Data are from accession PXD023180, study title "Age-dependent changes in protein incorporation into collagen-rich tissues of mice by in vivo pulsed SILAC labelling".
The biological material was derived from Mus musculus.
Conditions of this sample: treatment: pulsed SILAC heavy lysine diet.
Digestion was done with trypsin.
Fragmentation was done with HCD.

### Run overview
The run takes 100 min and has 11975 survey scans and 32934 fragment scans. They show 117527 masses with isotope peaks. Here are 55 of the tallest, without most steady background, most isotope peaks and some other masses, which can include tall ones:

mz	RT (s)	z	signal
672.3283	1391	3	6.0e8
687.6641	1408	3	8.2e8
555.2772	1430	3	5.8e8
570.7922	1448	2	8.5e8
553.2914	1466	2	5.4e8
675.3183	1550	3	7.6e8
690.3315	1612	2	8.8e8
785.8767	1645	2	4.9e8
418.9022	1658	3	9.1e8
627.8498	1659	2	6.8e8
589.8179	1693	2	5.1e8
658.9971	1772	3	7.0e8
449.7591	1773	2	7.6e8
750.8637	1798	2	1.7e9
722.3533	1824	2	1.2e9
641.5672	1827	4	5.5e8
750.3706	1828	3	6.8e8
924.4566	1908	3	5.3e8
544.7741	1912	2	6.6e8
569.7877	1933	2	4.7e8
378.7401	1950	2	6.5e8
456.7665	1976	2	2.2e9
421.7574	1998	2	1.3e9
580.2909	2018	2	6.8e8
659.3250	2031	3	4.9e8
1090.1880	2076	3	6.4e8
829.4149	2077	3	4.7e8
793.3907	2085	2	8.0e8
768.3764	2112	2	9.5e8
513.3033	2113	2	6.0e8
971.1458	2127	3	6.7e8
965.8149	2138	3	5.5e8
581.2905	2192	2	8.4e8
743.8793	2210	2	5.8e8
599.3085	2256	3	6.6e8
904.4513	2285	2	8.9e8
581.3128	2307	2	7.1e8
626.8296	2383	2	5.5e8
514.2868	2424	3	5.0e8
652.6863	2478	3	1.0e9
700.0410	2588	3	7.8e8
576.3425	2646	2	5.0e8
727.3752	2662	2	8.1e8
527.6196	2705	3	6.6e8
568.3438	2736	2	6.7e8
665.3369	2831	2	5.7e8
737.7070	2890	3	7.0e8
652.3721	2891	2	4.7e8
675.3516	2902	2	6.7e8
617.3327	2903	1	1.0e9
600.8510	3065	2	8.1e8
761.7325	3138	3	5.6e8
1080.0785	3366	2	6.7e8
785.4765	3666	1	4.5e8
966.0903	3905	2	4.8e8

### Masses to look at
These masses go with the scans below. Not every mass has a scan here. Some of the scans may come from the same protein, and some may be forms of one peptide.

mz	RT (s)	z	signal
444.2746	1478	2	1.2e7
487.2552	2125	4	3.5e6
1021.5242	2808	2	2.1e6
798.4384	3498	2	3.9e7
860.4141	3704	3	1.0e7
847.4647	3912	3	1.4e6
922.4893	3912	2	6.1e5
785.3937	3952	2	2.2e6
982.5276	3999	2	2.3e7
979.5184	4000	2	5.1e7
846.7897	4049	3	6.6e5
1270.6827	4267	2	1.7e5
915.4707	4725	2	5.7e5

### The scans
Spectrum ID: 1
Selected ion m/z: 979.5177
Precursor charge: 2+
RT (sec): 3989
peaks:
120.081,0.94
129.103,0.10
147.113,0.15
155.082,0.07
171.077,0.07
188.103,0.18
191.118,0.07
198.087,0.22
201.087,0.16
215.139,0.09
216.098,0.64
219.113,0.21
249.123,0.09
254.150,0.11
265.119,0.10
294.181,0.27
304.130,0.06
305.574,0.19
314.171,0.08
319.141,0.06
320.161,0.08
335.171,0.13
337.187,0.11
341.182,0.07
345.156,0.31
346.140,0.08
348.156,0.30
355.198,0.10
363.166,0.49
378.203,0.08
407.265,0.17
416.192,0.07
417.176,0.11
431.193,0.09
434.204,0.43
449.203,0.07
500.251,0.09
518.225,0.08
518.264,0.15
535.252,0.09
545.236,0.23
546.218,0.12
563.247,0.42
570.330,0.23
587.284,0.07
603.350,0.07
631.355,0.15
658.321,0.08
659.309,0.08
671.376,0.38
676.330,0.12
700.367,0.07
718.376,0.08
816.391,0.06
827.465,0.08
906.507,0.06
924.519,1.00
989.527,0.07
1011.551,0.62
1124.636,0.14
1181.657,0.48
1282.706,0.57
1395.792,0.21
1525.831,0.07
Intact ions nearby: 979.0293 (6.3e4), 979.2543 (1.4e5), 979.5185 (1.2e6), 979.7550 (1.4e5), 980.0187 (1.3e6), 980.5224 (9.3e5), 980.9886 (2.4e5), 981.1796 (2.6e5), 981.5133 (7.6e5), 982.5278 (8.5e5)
Possible identities:
  NTFAEITGLSPGVTYLFK (confident, 99%)
Peak annotations: y_1 at 147.113, y_2 at 294.181, y_3 at 407.265, y_4 at 570.330, y_5 at 671.376, y_7 at 827.465, y_8 at 924.519, y_9 at 1011.551, y_10 at 1124.636, y_11 at 1181.657, y_12 at 1282.706, y_13 at 1395.792, b_2 at 216.098, b_3 at 363.166, b_4 at 434.204, b_5 at 563.247, b_6 at 676.330, y_1-H2O at 129.103, y_8-H2O at 906.507, b_2-H2O at 198.087, b_3-H2O at 345.156, b_3-NH3 at 346.140, b_4-H2O at 416.192, b_4-NH3 at 417.176, b_5-H2O at 545.236, b_5-NH3 at 546.218, b_6-H2O at 658.321, b_6-NH3 at 659.309, b_8-H2O at 816.391, a_2 at 188.103, a_3 at 335.171, a_5 at 535.252, internal PG at 155.082, internal FA-CO at 191.118, internal AE at 201.087, internal IT at 215.139, internal FA at 219.113, internal TF at 249.123, internal PGV at 254.150, internal TY at 265.119, internal AEI at 314.171, internal TFA at 320.161, internal SPGV at 341.182, internal FAE at 348.156, internal GLSP at 355.198, internal TYL at 378.203, internal TFAE at 449.203, internal PGVTY at 518.264, Imm-F at 120.081

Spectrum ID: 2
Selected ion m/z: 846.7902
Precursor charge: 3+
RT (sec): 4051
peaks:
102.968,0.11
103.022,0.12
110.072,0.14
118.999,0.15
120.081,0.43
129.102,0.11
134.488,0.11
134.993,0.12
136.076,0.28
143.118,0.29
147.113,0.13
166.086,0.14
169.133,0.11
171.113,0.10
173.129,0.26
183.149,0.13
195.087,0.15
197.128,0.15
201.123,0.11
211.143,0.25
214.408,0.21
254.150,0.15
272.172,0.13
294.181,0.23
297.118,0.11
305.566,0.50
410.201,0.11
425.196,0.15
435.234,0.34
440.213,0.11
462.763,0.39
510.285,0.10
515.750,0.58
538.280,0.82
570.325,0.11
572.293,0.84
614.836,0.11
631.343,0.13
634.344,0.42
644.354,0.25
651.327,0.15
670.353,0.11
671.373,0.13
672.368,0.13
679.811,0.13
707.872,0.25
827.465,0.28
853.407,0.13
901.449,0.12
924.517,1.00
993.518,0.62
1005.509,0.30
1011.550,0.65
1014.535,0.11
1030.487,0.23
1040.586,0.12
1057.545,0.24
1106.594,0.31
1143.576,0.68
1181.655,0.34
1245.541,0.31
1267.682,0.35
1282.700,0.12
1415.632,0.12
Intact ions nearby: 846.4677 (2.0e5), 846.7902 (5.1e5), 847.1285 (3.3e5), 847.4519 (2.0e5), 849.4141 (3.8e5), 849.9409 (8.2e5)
Possible identities:
  LPVN[Deamidated]RNTFAEITGLSPGVTYLFK (possible, 40%)
  LPVNRN[Deamidated]TFAEITGLSPGVTYLFK (possible, 40%)
  LPVNR[Deamidated]NTFAEITGLSPGVTYLFK (unlikely, 15%)
Peak annotations for the leading candidate: y_1 at 147.113, y_2 at 294.181, y_4 at 570.325, y_5 at 671.373, y_7 at 827.465, y_8 at 924.517, y_8^2 at 462.763, y_9 at 1011.550, y_11 at 1181.655, y_12 at 1282.700, b_2 at 211.143, b_9 at 1014.535, b_10 at 1143.576, b_10^2 at 572.293, b_13^2 at 707.872, y_1-H2O at 129.102, b_12-H2O^2 at 670.353, b_20-H2O^2 at 1057.545, a_2 at 183.149, internal GL-CO at 143.118, internal PV-CO at 169.133, internal GL at 171.113, internal LS-CO at 173.129, internal PV at 197.128, internal LS at 201.123, internal PGV at 254.150, internal PGVTYL at 631.343, Imm-F at 120.081, Imm-Y at 136.076

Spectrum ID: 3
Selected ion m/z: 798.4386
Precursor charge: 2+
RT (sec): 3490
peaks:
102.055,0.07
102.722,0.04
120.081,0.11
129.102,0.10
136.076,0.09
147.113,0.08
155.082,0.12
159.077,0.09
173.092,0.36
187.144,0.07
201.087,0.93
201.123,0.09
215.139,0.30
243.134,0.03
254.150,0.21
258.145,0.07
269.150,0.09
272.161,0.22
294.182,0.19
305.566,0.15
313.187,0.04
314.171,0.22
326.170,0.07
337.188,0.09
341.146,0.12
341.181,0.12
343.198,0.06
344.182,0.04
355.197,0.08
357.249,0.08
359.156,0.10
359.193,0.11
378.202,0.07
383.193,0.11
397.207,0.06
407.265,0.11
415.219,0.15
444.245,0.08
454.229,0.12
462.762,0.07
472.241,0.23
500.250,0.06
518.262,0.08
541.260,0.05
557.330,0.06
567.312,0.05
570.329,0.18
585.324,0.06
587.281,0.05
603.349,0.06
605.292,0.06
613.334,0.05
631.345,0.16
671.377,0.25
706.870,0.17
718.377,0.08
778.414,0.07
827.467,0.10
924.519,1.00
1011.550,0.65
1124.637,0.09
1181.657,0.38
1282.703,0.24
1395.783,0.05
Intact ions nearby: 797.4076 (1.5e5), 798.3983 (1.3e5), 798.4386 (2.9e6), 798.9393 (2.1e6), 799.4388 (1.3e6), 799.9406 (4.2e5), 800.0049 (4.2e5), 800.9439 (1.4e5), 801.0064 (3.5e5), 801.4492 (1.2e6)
Relative to scan 1, this peptide measures about 362.16 Da lighter. Shared peaks include that scan's y_5, y_7, y_8, y_9, y_10, y_11, y_12 and y_13. Moved by the same mass: that scan's b_5 to 201.087 (b_2 here), b_6 to 314.171 (b_3 here).
Possible identities:
  AEITGLSPGVTYLFK (confident, 99%)
Peak annotations: y_1 at 147.113, y_2 at 294.182, y_3 at 407.265, y_4 at 570.329, y_5 at 671.377, y_7 at 827.467, y_8 at 924.519, y_8^2 at 462.762, y_9 at 1011.550, y_10 at 1124.637, y_11 at 1181.657, y_12 at 1282.703, y_13 at 1395.783, b_2 at 201.087, b_3 at 314.171, b_4 at 415.219, b_5 at 472.241, b_6 at 585.324, y_1-H2O at 129.102, b_4-H2O at 397.207, b_5-H2O at 454.229, b_6-H2O at 567.312, a_2 at 173.092, a_5 at 444.245, a_6 at 557.330, internal PG at 155.082, internal TG at 159.077, internal IT-CO at 187.144, internal LS at 201.123, internal IT at 215.139, internal EI at 243.134, internal PGV at 254.150, internal GLS at 258.145, internal ITG at 272.161, internal EIT-H2O at 326.170, internal SPGV at 341.181, internal EIT at 344.182, internal GLSP at 355.197, internal TGLS at 359.193, internal TYL at 378.202, internal PGVTY at 518.262, internal PGVTYL at 631.345, Imm-E at 102.055, Imm-F at 120.081, Imm-Y at 136.076

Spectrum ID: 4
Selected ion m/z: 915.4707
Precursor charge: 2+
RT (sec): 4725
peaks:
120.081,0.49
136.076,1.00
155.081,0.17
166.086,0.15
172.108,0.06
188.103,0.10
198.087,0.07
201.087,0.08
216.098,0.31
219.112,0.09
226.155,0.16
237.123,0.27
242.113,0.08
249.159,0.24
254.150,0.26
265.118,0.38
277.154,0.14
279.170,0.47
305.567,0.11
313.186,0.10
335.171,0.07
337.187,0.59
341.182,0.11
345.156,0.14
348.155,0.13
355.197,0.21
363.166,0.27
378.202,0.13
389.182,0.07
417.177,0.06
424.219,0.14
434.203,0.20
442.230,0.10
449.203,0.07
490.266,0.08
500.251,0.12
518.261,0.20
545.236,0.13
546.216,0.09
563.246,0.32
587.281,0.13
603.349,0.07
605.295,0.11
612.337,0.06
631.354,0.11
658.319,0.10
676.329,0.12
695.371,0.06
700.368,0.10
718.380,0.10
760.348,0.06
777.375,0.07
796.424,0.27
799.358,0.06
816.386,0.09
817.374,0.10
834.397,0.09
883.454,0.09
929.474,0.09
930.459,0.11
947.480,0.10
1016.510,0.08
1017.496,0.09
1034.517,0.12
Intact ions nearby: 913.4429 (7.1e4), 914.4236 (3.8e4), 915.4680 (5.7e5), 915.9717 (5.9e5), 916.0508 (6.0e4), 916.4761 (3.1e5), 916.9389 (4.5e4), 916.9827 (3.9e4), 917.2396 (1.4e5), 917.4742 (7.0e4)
Against scan 1, the neutral mass is about 128.09 Da lighter. Shared peaks include scan 1's b_2, b_3, b_4, b_5 and b_6. Shifted by that mass: scan 1's y_2 to 166.086 (y_1 here), y_3 to 279.170 (y_2 here), y_4 to 442.230 (y_3 here), y_8 to 796.424 (y_7 here), y_9 to 883.454 (y_8 here).
Possible identities:
  NTFAEITGLSPGVTYLF (confident, 99%)
Peak annotations: y_1 at 166.086, y_2 at 279.170, y_3 at 442.230, y_7 at 796.424, y_8 at 883.454, b_2 at 216.098, b_3 at 363.166, b_4 at 434.203, b_5 at 563.246, b_6 at 676.329, b_7 at 777.375, b_8 at 834.397, b_9 at 947.480, b_10 at 1034.517, b_2-H2O at 198.087, b_3-H2O at 345.156, b_4-NH3 at 417.177, b_5-H2O at 545.236, b_5-NH3 at 546.216, b_6-H2O at 658.319, b_7-NH3 at 760.348, b_8-H2O at 816.386, b_8-NH3 at 817.374, b_9-H2O at 929.474, b_9-NH3 at 930.459, b_10-H2O at 1016.510, b_10-NH3 at 1017.496, a_2 at 188.103, a_3 at 335.171, internal PG at 155.081, internal AE at 201.087, internal FA at 219.112, internal TY-CO at 237.123, internal SPG at 242.113, internal YL-CO at 249.159, internal PGV at 254.150, internal TY at 265.118, internal YL at 277.154, internal SPGV at 341.182, internal FAE at 348.155, internal GLSP at 355.197, internal TYL at 378.202, internal TFAE at 449.203, internal PGVTY at 518.261, Imm-F at 120.081, Imm-Y at 136.076

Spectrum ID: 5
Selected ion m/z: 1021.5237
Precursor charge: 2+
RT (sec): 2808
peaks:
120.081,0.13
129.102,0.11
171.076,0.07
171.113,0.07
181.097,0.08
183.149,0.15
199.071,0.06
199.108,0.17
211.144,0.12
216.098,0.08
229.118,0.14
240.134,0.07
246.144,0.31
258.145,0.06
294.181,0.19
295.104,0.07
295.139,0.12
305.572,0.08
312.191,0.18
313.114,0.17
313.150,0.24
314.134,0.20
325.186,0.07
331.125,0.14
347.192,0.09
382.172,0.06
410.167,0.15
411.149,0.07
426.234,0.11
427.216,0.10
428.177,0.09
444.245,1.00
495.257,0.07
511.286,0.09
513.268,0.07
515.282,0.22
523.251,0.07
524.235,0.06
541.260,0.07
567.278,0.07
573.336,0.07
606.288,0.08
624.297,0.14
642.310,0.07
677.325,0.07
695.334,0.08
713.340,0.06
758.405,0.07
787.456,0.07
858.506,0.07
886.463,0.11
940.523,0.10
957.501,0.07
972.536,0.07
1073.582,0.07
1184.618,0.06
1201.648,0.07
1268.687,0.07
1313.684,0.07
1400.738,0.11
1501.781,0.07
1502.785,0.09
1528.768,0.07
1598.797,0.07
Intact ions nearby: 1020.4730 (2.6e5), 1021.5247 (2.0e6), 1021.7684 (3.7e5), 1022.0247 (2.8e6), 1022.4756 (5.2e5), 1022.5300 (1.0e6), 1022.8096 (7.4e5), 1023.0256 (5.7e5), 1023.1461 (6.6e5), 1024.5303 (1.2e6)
Possible identities:
  ESNPLTAQQTTKLDAPTNL (confident, 99%)
Peak annotations: y_2 at 246.144, y_3 at 347.192, y_4 at 444.245, y_5 at 515.282, y_9 at 972.536, y_10 at 1073.582, y_11 at 1201.648, y_13 at 1400.738, y_14 at 1501.781, b_3 at 331.125, b_4 at 428.177, b_5 at 541.260, b_6 at 642.310, b_7 at 713.340, b_15 at 1598.797, y_2-NH3 at 229.118, y_4-H2O at 426.234, y_4-NH3 at 427.216, y_11-NH3 at 1184.618, b_2-H2O at 199.071, b_3-H2O at 313.114, b_4-H2O at 410.167, b_4-NH3 at 411.149, b_5-H2O at 523.251, b_5-NH3 at 524.235, b_6-H2O at 624.297, b_7-H2O at 695.334, a_5 at 513.268, internal PT-CO at 171.113, internal PT-H2O at 181.097, internal PL-CO at 183.149, internal PT at 199.108, internal PL at 211.144, internal TN at 216.098, internal PLT-H2O at 294.181, internal PTN-H2O at 295.139, internal PLT at 312.191, internal PTN at 313.150, internal NPL at 325.186, internal PLTAQ at 511.286, y_14+i at 1502.785

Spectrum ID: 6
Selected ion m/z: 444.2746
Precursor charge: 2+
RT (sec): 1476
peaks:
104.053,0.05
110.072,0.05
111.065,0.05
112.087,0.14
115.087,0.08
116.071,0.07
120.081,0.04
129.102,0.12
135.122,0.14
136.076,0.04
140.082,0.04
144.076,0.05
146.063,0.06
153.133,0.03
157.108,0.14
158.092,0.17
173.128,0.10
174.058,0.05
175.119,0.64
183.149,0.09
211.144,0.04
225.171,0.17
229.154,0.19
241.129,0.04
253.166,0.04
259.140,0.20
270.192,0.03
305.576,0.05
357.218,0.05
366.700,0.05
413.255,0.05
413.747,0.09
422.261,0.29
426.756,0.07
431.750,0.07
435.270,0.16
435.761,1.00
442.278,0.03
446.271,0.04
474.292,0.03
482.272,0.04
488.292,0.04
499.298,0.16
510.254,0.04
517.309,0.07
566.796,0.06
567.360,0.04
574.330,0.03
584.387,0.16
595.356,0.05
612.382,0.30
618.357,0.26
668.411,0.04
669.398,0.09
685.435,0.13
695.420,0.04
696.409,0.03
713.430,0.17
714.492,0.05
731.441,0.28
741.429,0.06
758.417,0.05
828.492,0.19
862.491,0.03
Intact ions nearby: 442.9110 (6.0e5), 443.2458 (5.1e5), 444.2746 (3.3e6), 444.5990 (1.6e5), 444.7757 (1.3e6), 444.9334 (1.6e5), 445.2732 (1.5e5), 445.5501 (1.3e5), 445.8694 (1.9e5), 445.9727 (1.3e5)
Possible identities:
  RLTAGLTR (confident, 99%)
Peak annotations: y_1 at 175.119, y_4 at 446.271, y_5 at 517.309, y_6 at 618.357, y_7 at 731.441, b_2 at 270.192, b_4 at 442.278, b_5 at 499.298, b_6 at 612.382, b_7 at 713.430, b_7^2 at 357.218, y_1-H2O at 157.108, y_1-NH3 at 158.092, y_2-NH3 at 259.140, b_2-NH3 at 253.166, b_5-NH3 at 482.272, b_6-NH3 at 595.356, b_7-H2O at 695.420, b_7-NH3 at 696.409, a_6 at 584.387, a_7 at 685.435, prec-H2O^2 at 435.270, prec-NH3^2 at 435.761, Imm-R-NH3 at 112.087

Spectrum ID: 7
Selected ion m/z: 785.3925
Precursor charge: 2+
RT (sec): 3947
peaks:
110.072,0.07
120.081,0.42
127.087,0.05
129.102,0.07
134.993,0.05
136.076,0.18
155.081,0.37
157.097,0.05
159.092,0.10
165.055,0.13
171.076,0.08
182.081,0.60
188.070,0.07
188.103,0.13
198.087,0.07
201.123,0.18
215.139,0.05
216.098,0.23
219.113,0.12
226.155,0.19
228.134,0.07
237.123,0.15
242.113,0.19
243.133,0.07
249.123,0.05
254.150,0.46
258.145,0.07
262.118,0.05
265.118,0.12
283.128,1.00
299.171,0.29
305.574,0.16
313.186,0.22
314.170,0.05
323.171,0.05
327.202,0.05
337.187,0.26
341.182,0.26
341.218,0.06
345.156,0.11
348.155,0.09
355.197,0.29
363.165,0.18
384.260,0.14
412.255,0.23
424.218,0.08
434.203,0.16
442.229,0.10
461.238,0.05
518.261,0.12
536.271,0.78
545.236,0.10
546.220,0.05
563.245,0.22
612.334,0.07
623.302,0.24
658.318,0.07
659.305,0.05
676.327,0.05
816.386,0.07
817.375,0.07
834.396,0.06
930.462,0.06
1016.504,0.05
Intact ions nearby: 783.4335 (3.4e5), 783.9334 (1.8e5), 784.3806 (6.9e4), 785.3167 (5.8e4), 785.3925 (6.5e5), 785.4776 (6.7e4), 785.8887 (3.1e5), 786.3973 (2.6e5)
Compared with scan 4, the neutral mass is about 260.16 Da lighter. Recurring here: scan 4's b_2, b_3, b_4, b_5, b_6 and b_8. Shifted by that mass: scan 4's y_7 to 536.271 (y_5 here), y_8 to 623.302 (y_6 here).
Possible identities:
  NTFAEITGLSPGVTY (confident, 99%)
Peak annotations: y_1 at 182.081, y_2 at 283.128, y_5 at 536.271, y_6 at 623.302, b_2 at 216.098, b_3 at 363.165, b_4 at 434.203, b_5 at 563.245, b_6 at 676.327, b_8 at 834.396, y_2-H2O at 265.118, y_5-H2O at 518.261, b_2-H2O at 198.087, b_3-H2O at 345.156, b_5-H2O at 545.236, b_5-NH3 at 546.220, b_6-H2O at 658.318, b_6-NH3 at 659.305, b_8-H2O at 816.386, b_8-NH3 at 817.375, b_9-NH3 at 930.462, b_10-H2O at 1016.504, a_2 at 188.103, internal PG-CO at 127.087, internal GV-CO at 129.102, internal PG at 155.081, internal GV at 157.097, internal LS at 201.123, internal IT at 215.139, internal FA at 219.113, internal SPG at 242.113, internal EI at 243.133, internal TF at 249.123, internal PGV at 254.150, internal GLS at 258.145, internal AEI at 314.170, internal SPGV at 341.182, internal FAE at 348.155, internal GLSP at 355.197, internal FAEI at 461.238, Imm-F at 120.081, Imm-Y at 136.076

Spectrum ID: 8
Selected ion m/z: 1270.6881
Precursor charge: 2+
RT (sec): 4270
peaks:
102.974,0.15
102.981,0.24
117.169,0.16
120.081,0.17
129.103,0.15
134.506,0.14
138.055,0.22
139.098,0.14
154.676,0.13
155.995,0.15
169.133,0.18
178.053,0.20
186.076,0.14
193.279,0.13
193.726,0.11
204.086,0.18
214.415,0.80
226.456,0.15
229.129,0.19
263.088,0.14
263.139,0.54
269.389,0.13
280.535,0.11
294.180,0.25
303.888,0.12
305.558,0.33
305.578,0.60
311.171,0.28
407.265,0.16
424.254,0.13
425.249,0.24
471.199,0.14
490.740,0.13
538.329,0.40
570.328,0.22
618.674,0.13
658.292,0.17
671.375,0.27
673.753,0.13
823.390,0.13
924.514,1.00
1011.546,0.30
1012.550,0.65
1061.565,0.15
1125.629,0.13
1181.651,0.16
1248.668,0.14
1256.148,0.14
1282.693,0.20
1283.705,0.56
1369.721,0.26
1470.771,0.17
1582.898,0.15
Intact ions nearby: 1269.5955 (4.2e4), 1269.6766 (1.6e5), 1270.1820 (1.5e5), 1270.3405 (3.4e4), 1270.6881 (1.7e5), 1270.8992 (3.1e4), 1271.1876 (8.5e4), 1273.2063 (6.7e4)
Possible identities:
  LPVNRN[Deamidated]TFAEITGLSPGVTYLFK as its M+2 isotope (possible, 60%)
  LPVN[Deamidated]RNTFAEITGLSPGVTYLFK as its M+2 isotope (unlikely, 30%)
Peak annotations for the leading candidate: y_2 at 294.180, y_3 at 407.265, y_4 at 570.328, y_5 at 671.375, y_8 at 924.514, y_9 at 1011.546, y_11 at 1181.651, y_12 at 1282.693, b_4 at 424.254, y_1-H2O at 129.103, internal PVN at 311.171, Imm-F at 120.081, y_9+i at 1012.550, y_12+i at 1283.705

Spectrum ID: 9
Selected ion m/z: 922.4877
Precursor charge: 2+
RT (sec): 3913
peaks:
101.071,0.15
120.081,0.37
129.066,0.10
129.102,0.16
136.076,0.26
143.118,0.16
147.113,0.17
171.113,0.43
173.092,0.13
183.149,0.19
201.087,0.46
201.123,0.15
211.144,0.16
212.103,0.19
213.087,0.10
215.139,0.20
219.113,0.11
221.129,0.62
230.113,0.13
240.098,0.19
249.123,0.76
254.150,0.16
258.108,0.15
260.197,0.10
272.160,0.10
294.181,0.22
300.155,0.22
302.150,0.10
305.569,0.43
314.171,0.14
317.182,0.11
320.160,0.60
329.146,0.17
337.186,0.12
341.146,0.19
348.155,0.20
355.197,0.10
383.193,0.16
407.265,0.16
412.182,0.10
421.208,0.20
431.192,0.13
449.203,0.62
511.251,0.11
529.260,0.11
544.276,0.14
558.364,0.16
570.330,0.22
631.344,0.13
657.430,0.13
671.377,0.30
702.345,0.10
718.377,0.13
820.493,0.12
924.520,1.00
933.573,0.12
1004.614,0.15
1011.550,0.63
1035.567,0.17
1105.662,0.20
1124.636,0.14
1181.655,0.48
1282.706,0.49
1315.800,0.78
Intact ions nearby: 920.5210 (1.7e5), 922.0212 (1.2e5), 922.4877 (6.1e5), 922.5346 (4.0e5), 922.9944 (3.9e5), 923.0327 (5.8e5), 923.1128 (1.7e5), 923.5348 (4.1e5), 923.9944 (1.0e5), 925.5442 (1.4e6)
Relative to scan 1, this peptide measures about 114.06 Da lighter. The peaks in common include scan 1's y_3, y_4, y_5, y_8, y_9, y_10, y_11 and y_12.
Possible identities:
  TFAEITGLSPGVTYLFK (probable, 90%)
Peak annotations: y_1 at 147.113, y_2 at 294.181, y_3 at 407.265, y_4 at 570.330, y_5 at 671.377, y_8 at 924.520, y_9 at 1011.550, y_10 at 1124.636, y_11 at 1181.655, y_12 at 1282.706, b_2 at 249.123, b_3 at 320.160, b_4 at 449.203, y_1-H2O at 129.102, b_3-H2O at 302.150, b_4-H2O at 431.192, b_5-H2O at 544.276, b_7-H2O at 702.345, a_2 at 221.129, a_4 at 421.208, internal GL-CO at 143.118, internal GL at 171.113, internal AE-CO at 173.092, internal AE at 201.087, internal LS at 201.123, internal IT at 215.139, internal FA at 219.113, internal PGV at 254.150, internal ITG at 272.160, internal AEI at 314.171, internal FAE at 348.155, internal GLSP at 355.197, internal PGVTYL at 631.344, Imm-F at 120.081, Imm-Y at 136.076

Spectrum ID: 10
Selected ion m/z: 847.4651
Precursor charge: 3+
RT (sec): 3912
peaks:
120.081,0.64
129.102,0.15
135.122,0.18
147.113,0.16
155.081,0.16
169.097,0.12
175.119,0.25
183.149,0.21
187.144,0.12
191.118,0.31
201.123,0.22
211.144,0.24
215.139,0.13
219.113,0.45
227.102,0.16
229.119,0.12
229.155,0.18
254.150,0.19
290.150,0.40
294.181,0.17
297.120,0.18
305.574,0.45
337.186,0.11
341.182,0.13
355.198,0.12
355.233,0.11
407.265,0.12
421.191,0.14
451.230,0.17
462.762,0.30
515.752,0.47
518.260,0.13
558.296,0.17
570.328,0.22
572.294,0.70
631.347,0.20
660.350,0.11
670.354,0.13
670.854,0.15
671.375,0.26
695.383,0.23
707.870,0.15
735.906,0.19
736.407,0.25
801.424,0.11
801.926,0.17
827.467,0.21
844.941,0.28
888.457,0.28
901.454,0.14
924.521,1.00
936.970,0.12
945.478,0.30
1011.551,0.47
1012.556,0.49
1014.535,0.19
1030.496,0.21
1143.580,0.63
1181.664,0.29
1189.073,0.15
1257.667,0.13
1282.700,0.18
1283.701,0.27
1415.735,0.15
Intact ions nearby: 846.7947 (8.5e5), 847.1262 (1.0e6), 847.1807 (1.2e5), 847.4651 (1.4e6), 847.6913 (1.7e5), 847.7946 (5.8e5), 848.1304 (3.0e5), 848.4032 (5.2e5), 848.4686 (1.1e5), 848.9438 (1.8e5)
Possible identities:
  LPVNRN[Deamidated]TFAEITGLSPGVTYLFK as its M+2 isotope (possible, 55%)
  LPVN[Deamidated]RNTFAEITGLSPGVTYLFK as its M+2 isotope (unlikely, 35%)
Peak annotations for the leading candidate: y_1 at 147.113, y_2 at 294.181, y_3 at 407.265, y_4 at 570.328, y_5 at 671.375, y_7 at 827.467, y_8 at 924.521, y_8^2 at 462.762, y_9 at 1011.551, y_11 at 1181.664, y_12 at 1282.700, b_2 at 211.144, b_6 at 695.383, b_9 at 1014.535, b_10 at 1143.580, b_10^2 at 572.294, b_13^2 at 707.870, y_1-H2O at 129.102, b_12-H2O^2 at 670.354, a_2 at 183.149, internal PG at 155.081, internal IT-CO at 187.144, internal FA-CO at 191.118, internal LS at 201.123, internal IT at 215.139, internal FA at 219.113, internal PGV at 254.150, internal SPGV at 341.182, internal GLSP at 355.198, internal PGVTY at 518.260, internal PGVTYL at 631.347, Imm-F at 120.081, b_12-H2O^2+i at 670.854, y_9+i at 1012.556, y_12+i at 1283.701

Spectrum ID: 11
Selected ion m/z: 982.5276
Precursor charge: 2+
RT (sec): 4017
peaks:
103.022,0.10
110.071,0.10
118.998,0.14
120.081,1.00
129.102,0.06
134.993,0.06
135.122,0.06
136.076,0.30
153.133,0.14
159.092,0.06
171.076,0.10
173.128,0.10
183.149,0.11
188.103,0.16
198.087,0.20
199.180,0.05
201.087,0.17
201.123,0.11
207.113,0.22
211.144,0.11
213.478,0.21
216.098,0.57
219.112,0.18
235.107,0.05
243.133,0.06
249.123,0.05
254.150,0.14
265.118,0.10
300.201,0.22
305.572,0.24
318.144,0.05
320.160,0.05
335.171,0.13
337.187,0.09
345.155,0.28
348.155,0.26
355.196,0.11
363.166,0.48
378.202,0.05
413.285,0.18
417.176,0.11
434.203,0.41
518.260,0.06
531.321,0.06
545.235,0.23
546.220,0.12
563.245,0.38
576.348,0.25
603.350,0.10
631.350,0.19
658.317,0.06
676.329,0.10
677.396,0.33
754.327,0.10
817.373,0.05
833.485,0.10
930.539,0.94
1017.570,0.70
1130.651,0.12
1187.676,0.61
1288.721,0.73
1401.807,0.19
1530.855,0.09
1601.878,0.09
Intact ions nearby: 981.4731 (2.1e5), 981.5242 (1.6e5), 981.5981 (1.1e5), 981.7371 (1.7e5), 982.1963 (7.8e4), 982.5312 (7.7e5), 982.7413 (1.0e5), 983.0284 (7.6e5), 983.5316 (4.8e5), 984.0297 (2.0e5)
Relative to scan 1, this peptide measures about 6.02 Da heavier. The peaks in common include scan 1's b_2, b_3, b_4, b_5 and b_6. Moved by the same mass: scan 1's y_1 to 153.133, y_2 to 300.201, y_3 to 413.285, y_4 to 576.348, y_5 to 677.396.
Possible identities:
  NTFAEITGLSPGVTYLFK[Label:13C(6)] (confident, 99%)
Peak annotations: y_1 at 153.133, y_2 at 300.201, y_3 at 413.285, y_4 at 576.348, y_5 at 677.396, y_7 at 833.485, y_8 at 930.539, y_9 at 1017.570, y_10 at 1130.651, y_11 at 1187.676, y_12 at 1288.721, y_13 at 1401.807, y_14 at 1530.855, y_15 at 1601.878, b_2 at 216.098, b_3 at 363.166, b_4 at 434.203, b_5 at 563.245, b_6 at 676.329, y_1-H2O at 135.122, b_2-H2O at 198.087, b_3-H2O at 345.155, b_4-NH3 at 417.176, b_5-H2O at 545.235, b_5-NH3 at 546.220, b_6-H2O at 658.317, b_8-NH3 at 817.373, a_2 at 188.103, a_3 at 335.171, internal LS-CO at 173.128, internal AE at 201.087, internal LS at 201.123, internal FA at 219.112, internal EI at 243.133, internal TF at 249.123, internal PGV at 254.150, internal TY at 265.118, internal TFA at 320.160, internal FAE at 348.155, internal GLSP at 355.196, internal TYL at 378.202, internal PGVTY at 518.260, Imm-F at 120.081, Imm-Y at 136.076

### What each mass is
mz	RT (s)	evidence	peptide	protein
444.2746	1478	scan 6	RLTAGLTR	Fn1
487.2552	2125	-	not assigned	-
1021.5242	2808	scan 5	ESNPLTAQQTTKLDAPTNL	Fn1
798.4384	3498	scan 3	AEITGLSPGVTYLFK	Fn1
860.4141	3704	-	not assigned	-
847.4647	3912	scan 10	LPVNRN[Deamidated]TFAEITGLSPGVTYLFK as its M+2 isotope (uncertain)	Fn1
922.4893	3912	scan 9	TFAEITGLSPGVTYLFK	Fn1
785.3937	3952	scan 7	NTFAEITGLSPGVTY	Fn1
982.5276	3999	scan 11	NTFAEITGLSPGVTYLFK[Label:13C(6)]	Fn1
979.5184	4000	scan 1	NTFAEITGLSPGVTYLFK	Fn1
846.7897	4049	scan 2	LPVN[Deamidated]RNTFAEITGLSPGVTYLFK (site uncertain)	Fn1
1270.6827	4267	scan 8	LPVNRN[Deamidated]TFAEITGLSPGVTYLFK as its M+2 isotope (uncertain)	Fn1
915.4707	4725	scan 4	NTFAEITGLSPGVTYLF	Fn1

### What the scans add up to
- Scans 1, 2, 3, 4, 5, 6, 7, 8, 9, 10 and 11: 8 peptides of Fibronectin (Fn1, P11276). These scans cover residues 953-975, 984-1002 and 1027-1034 of its 2477 residues.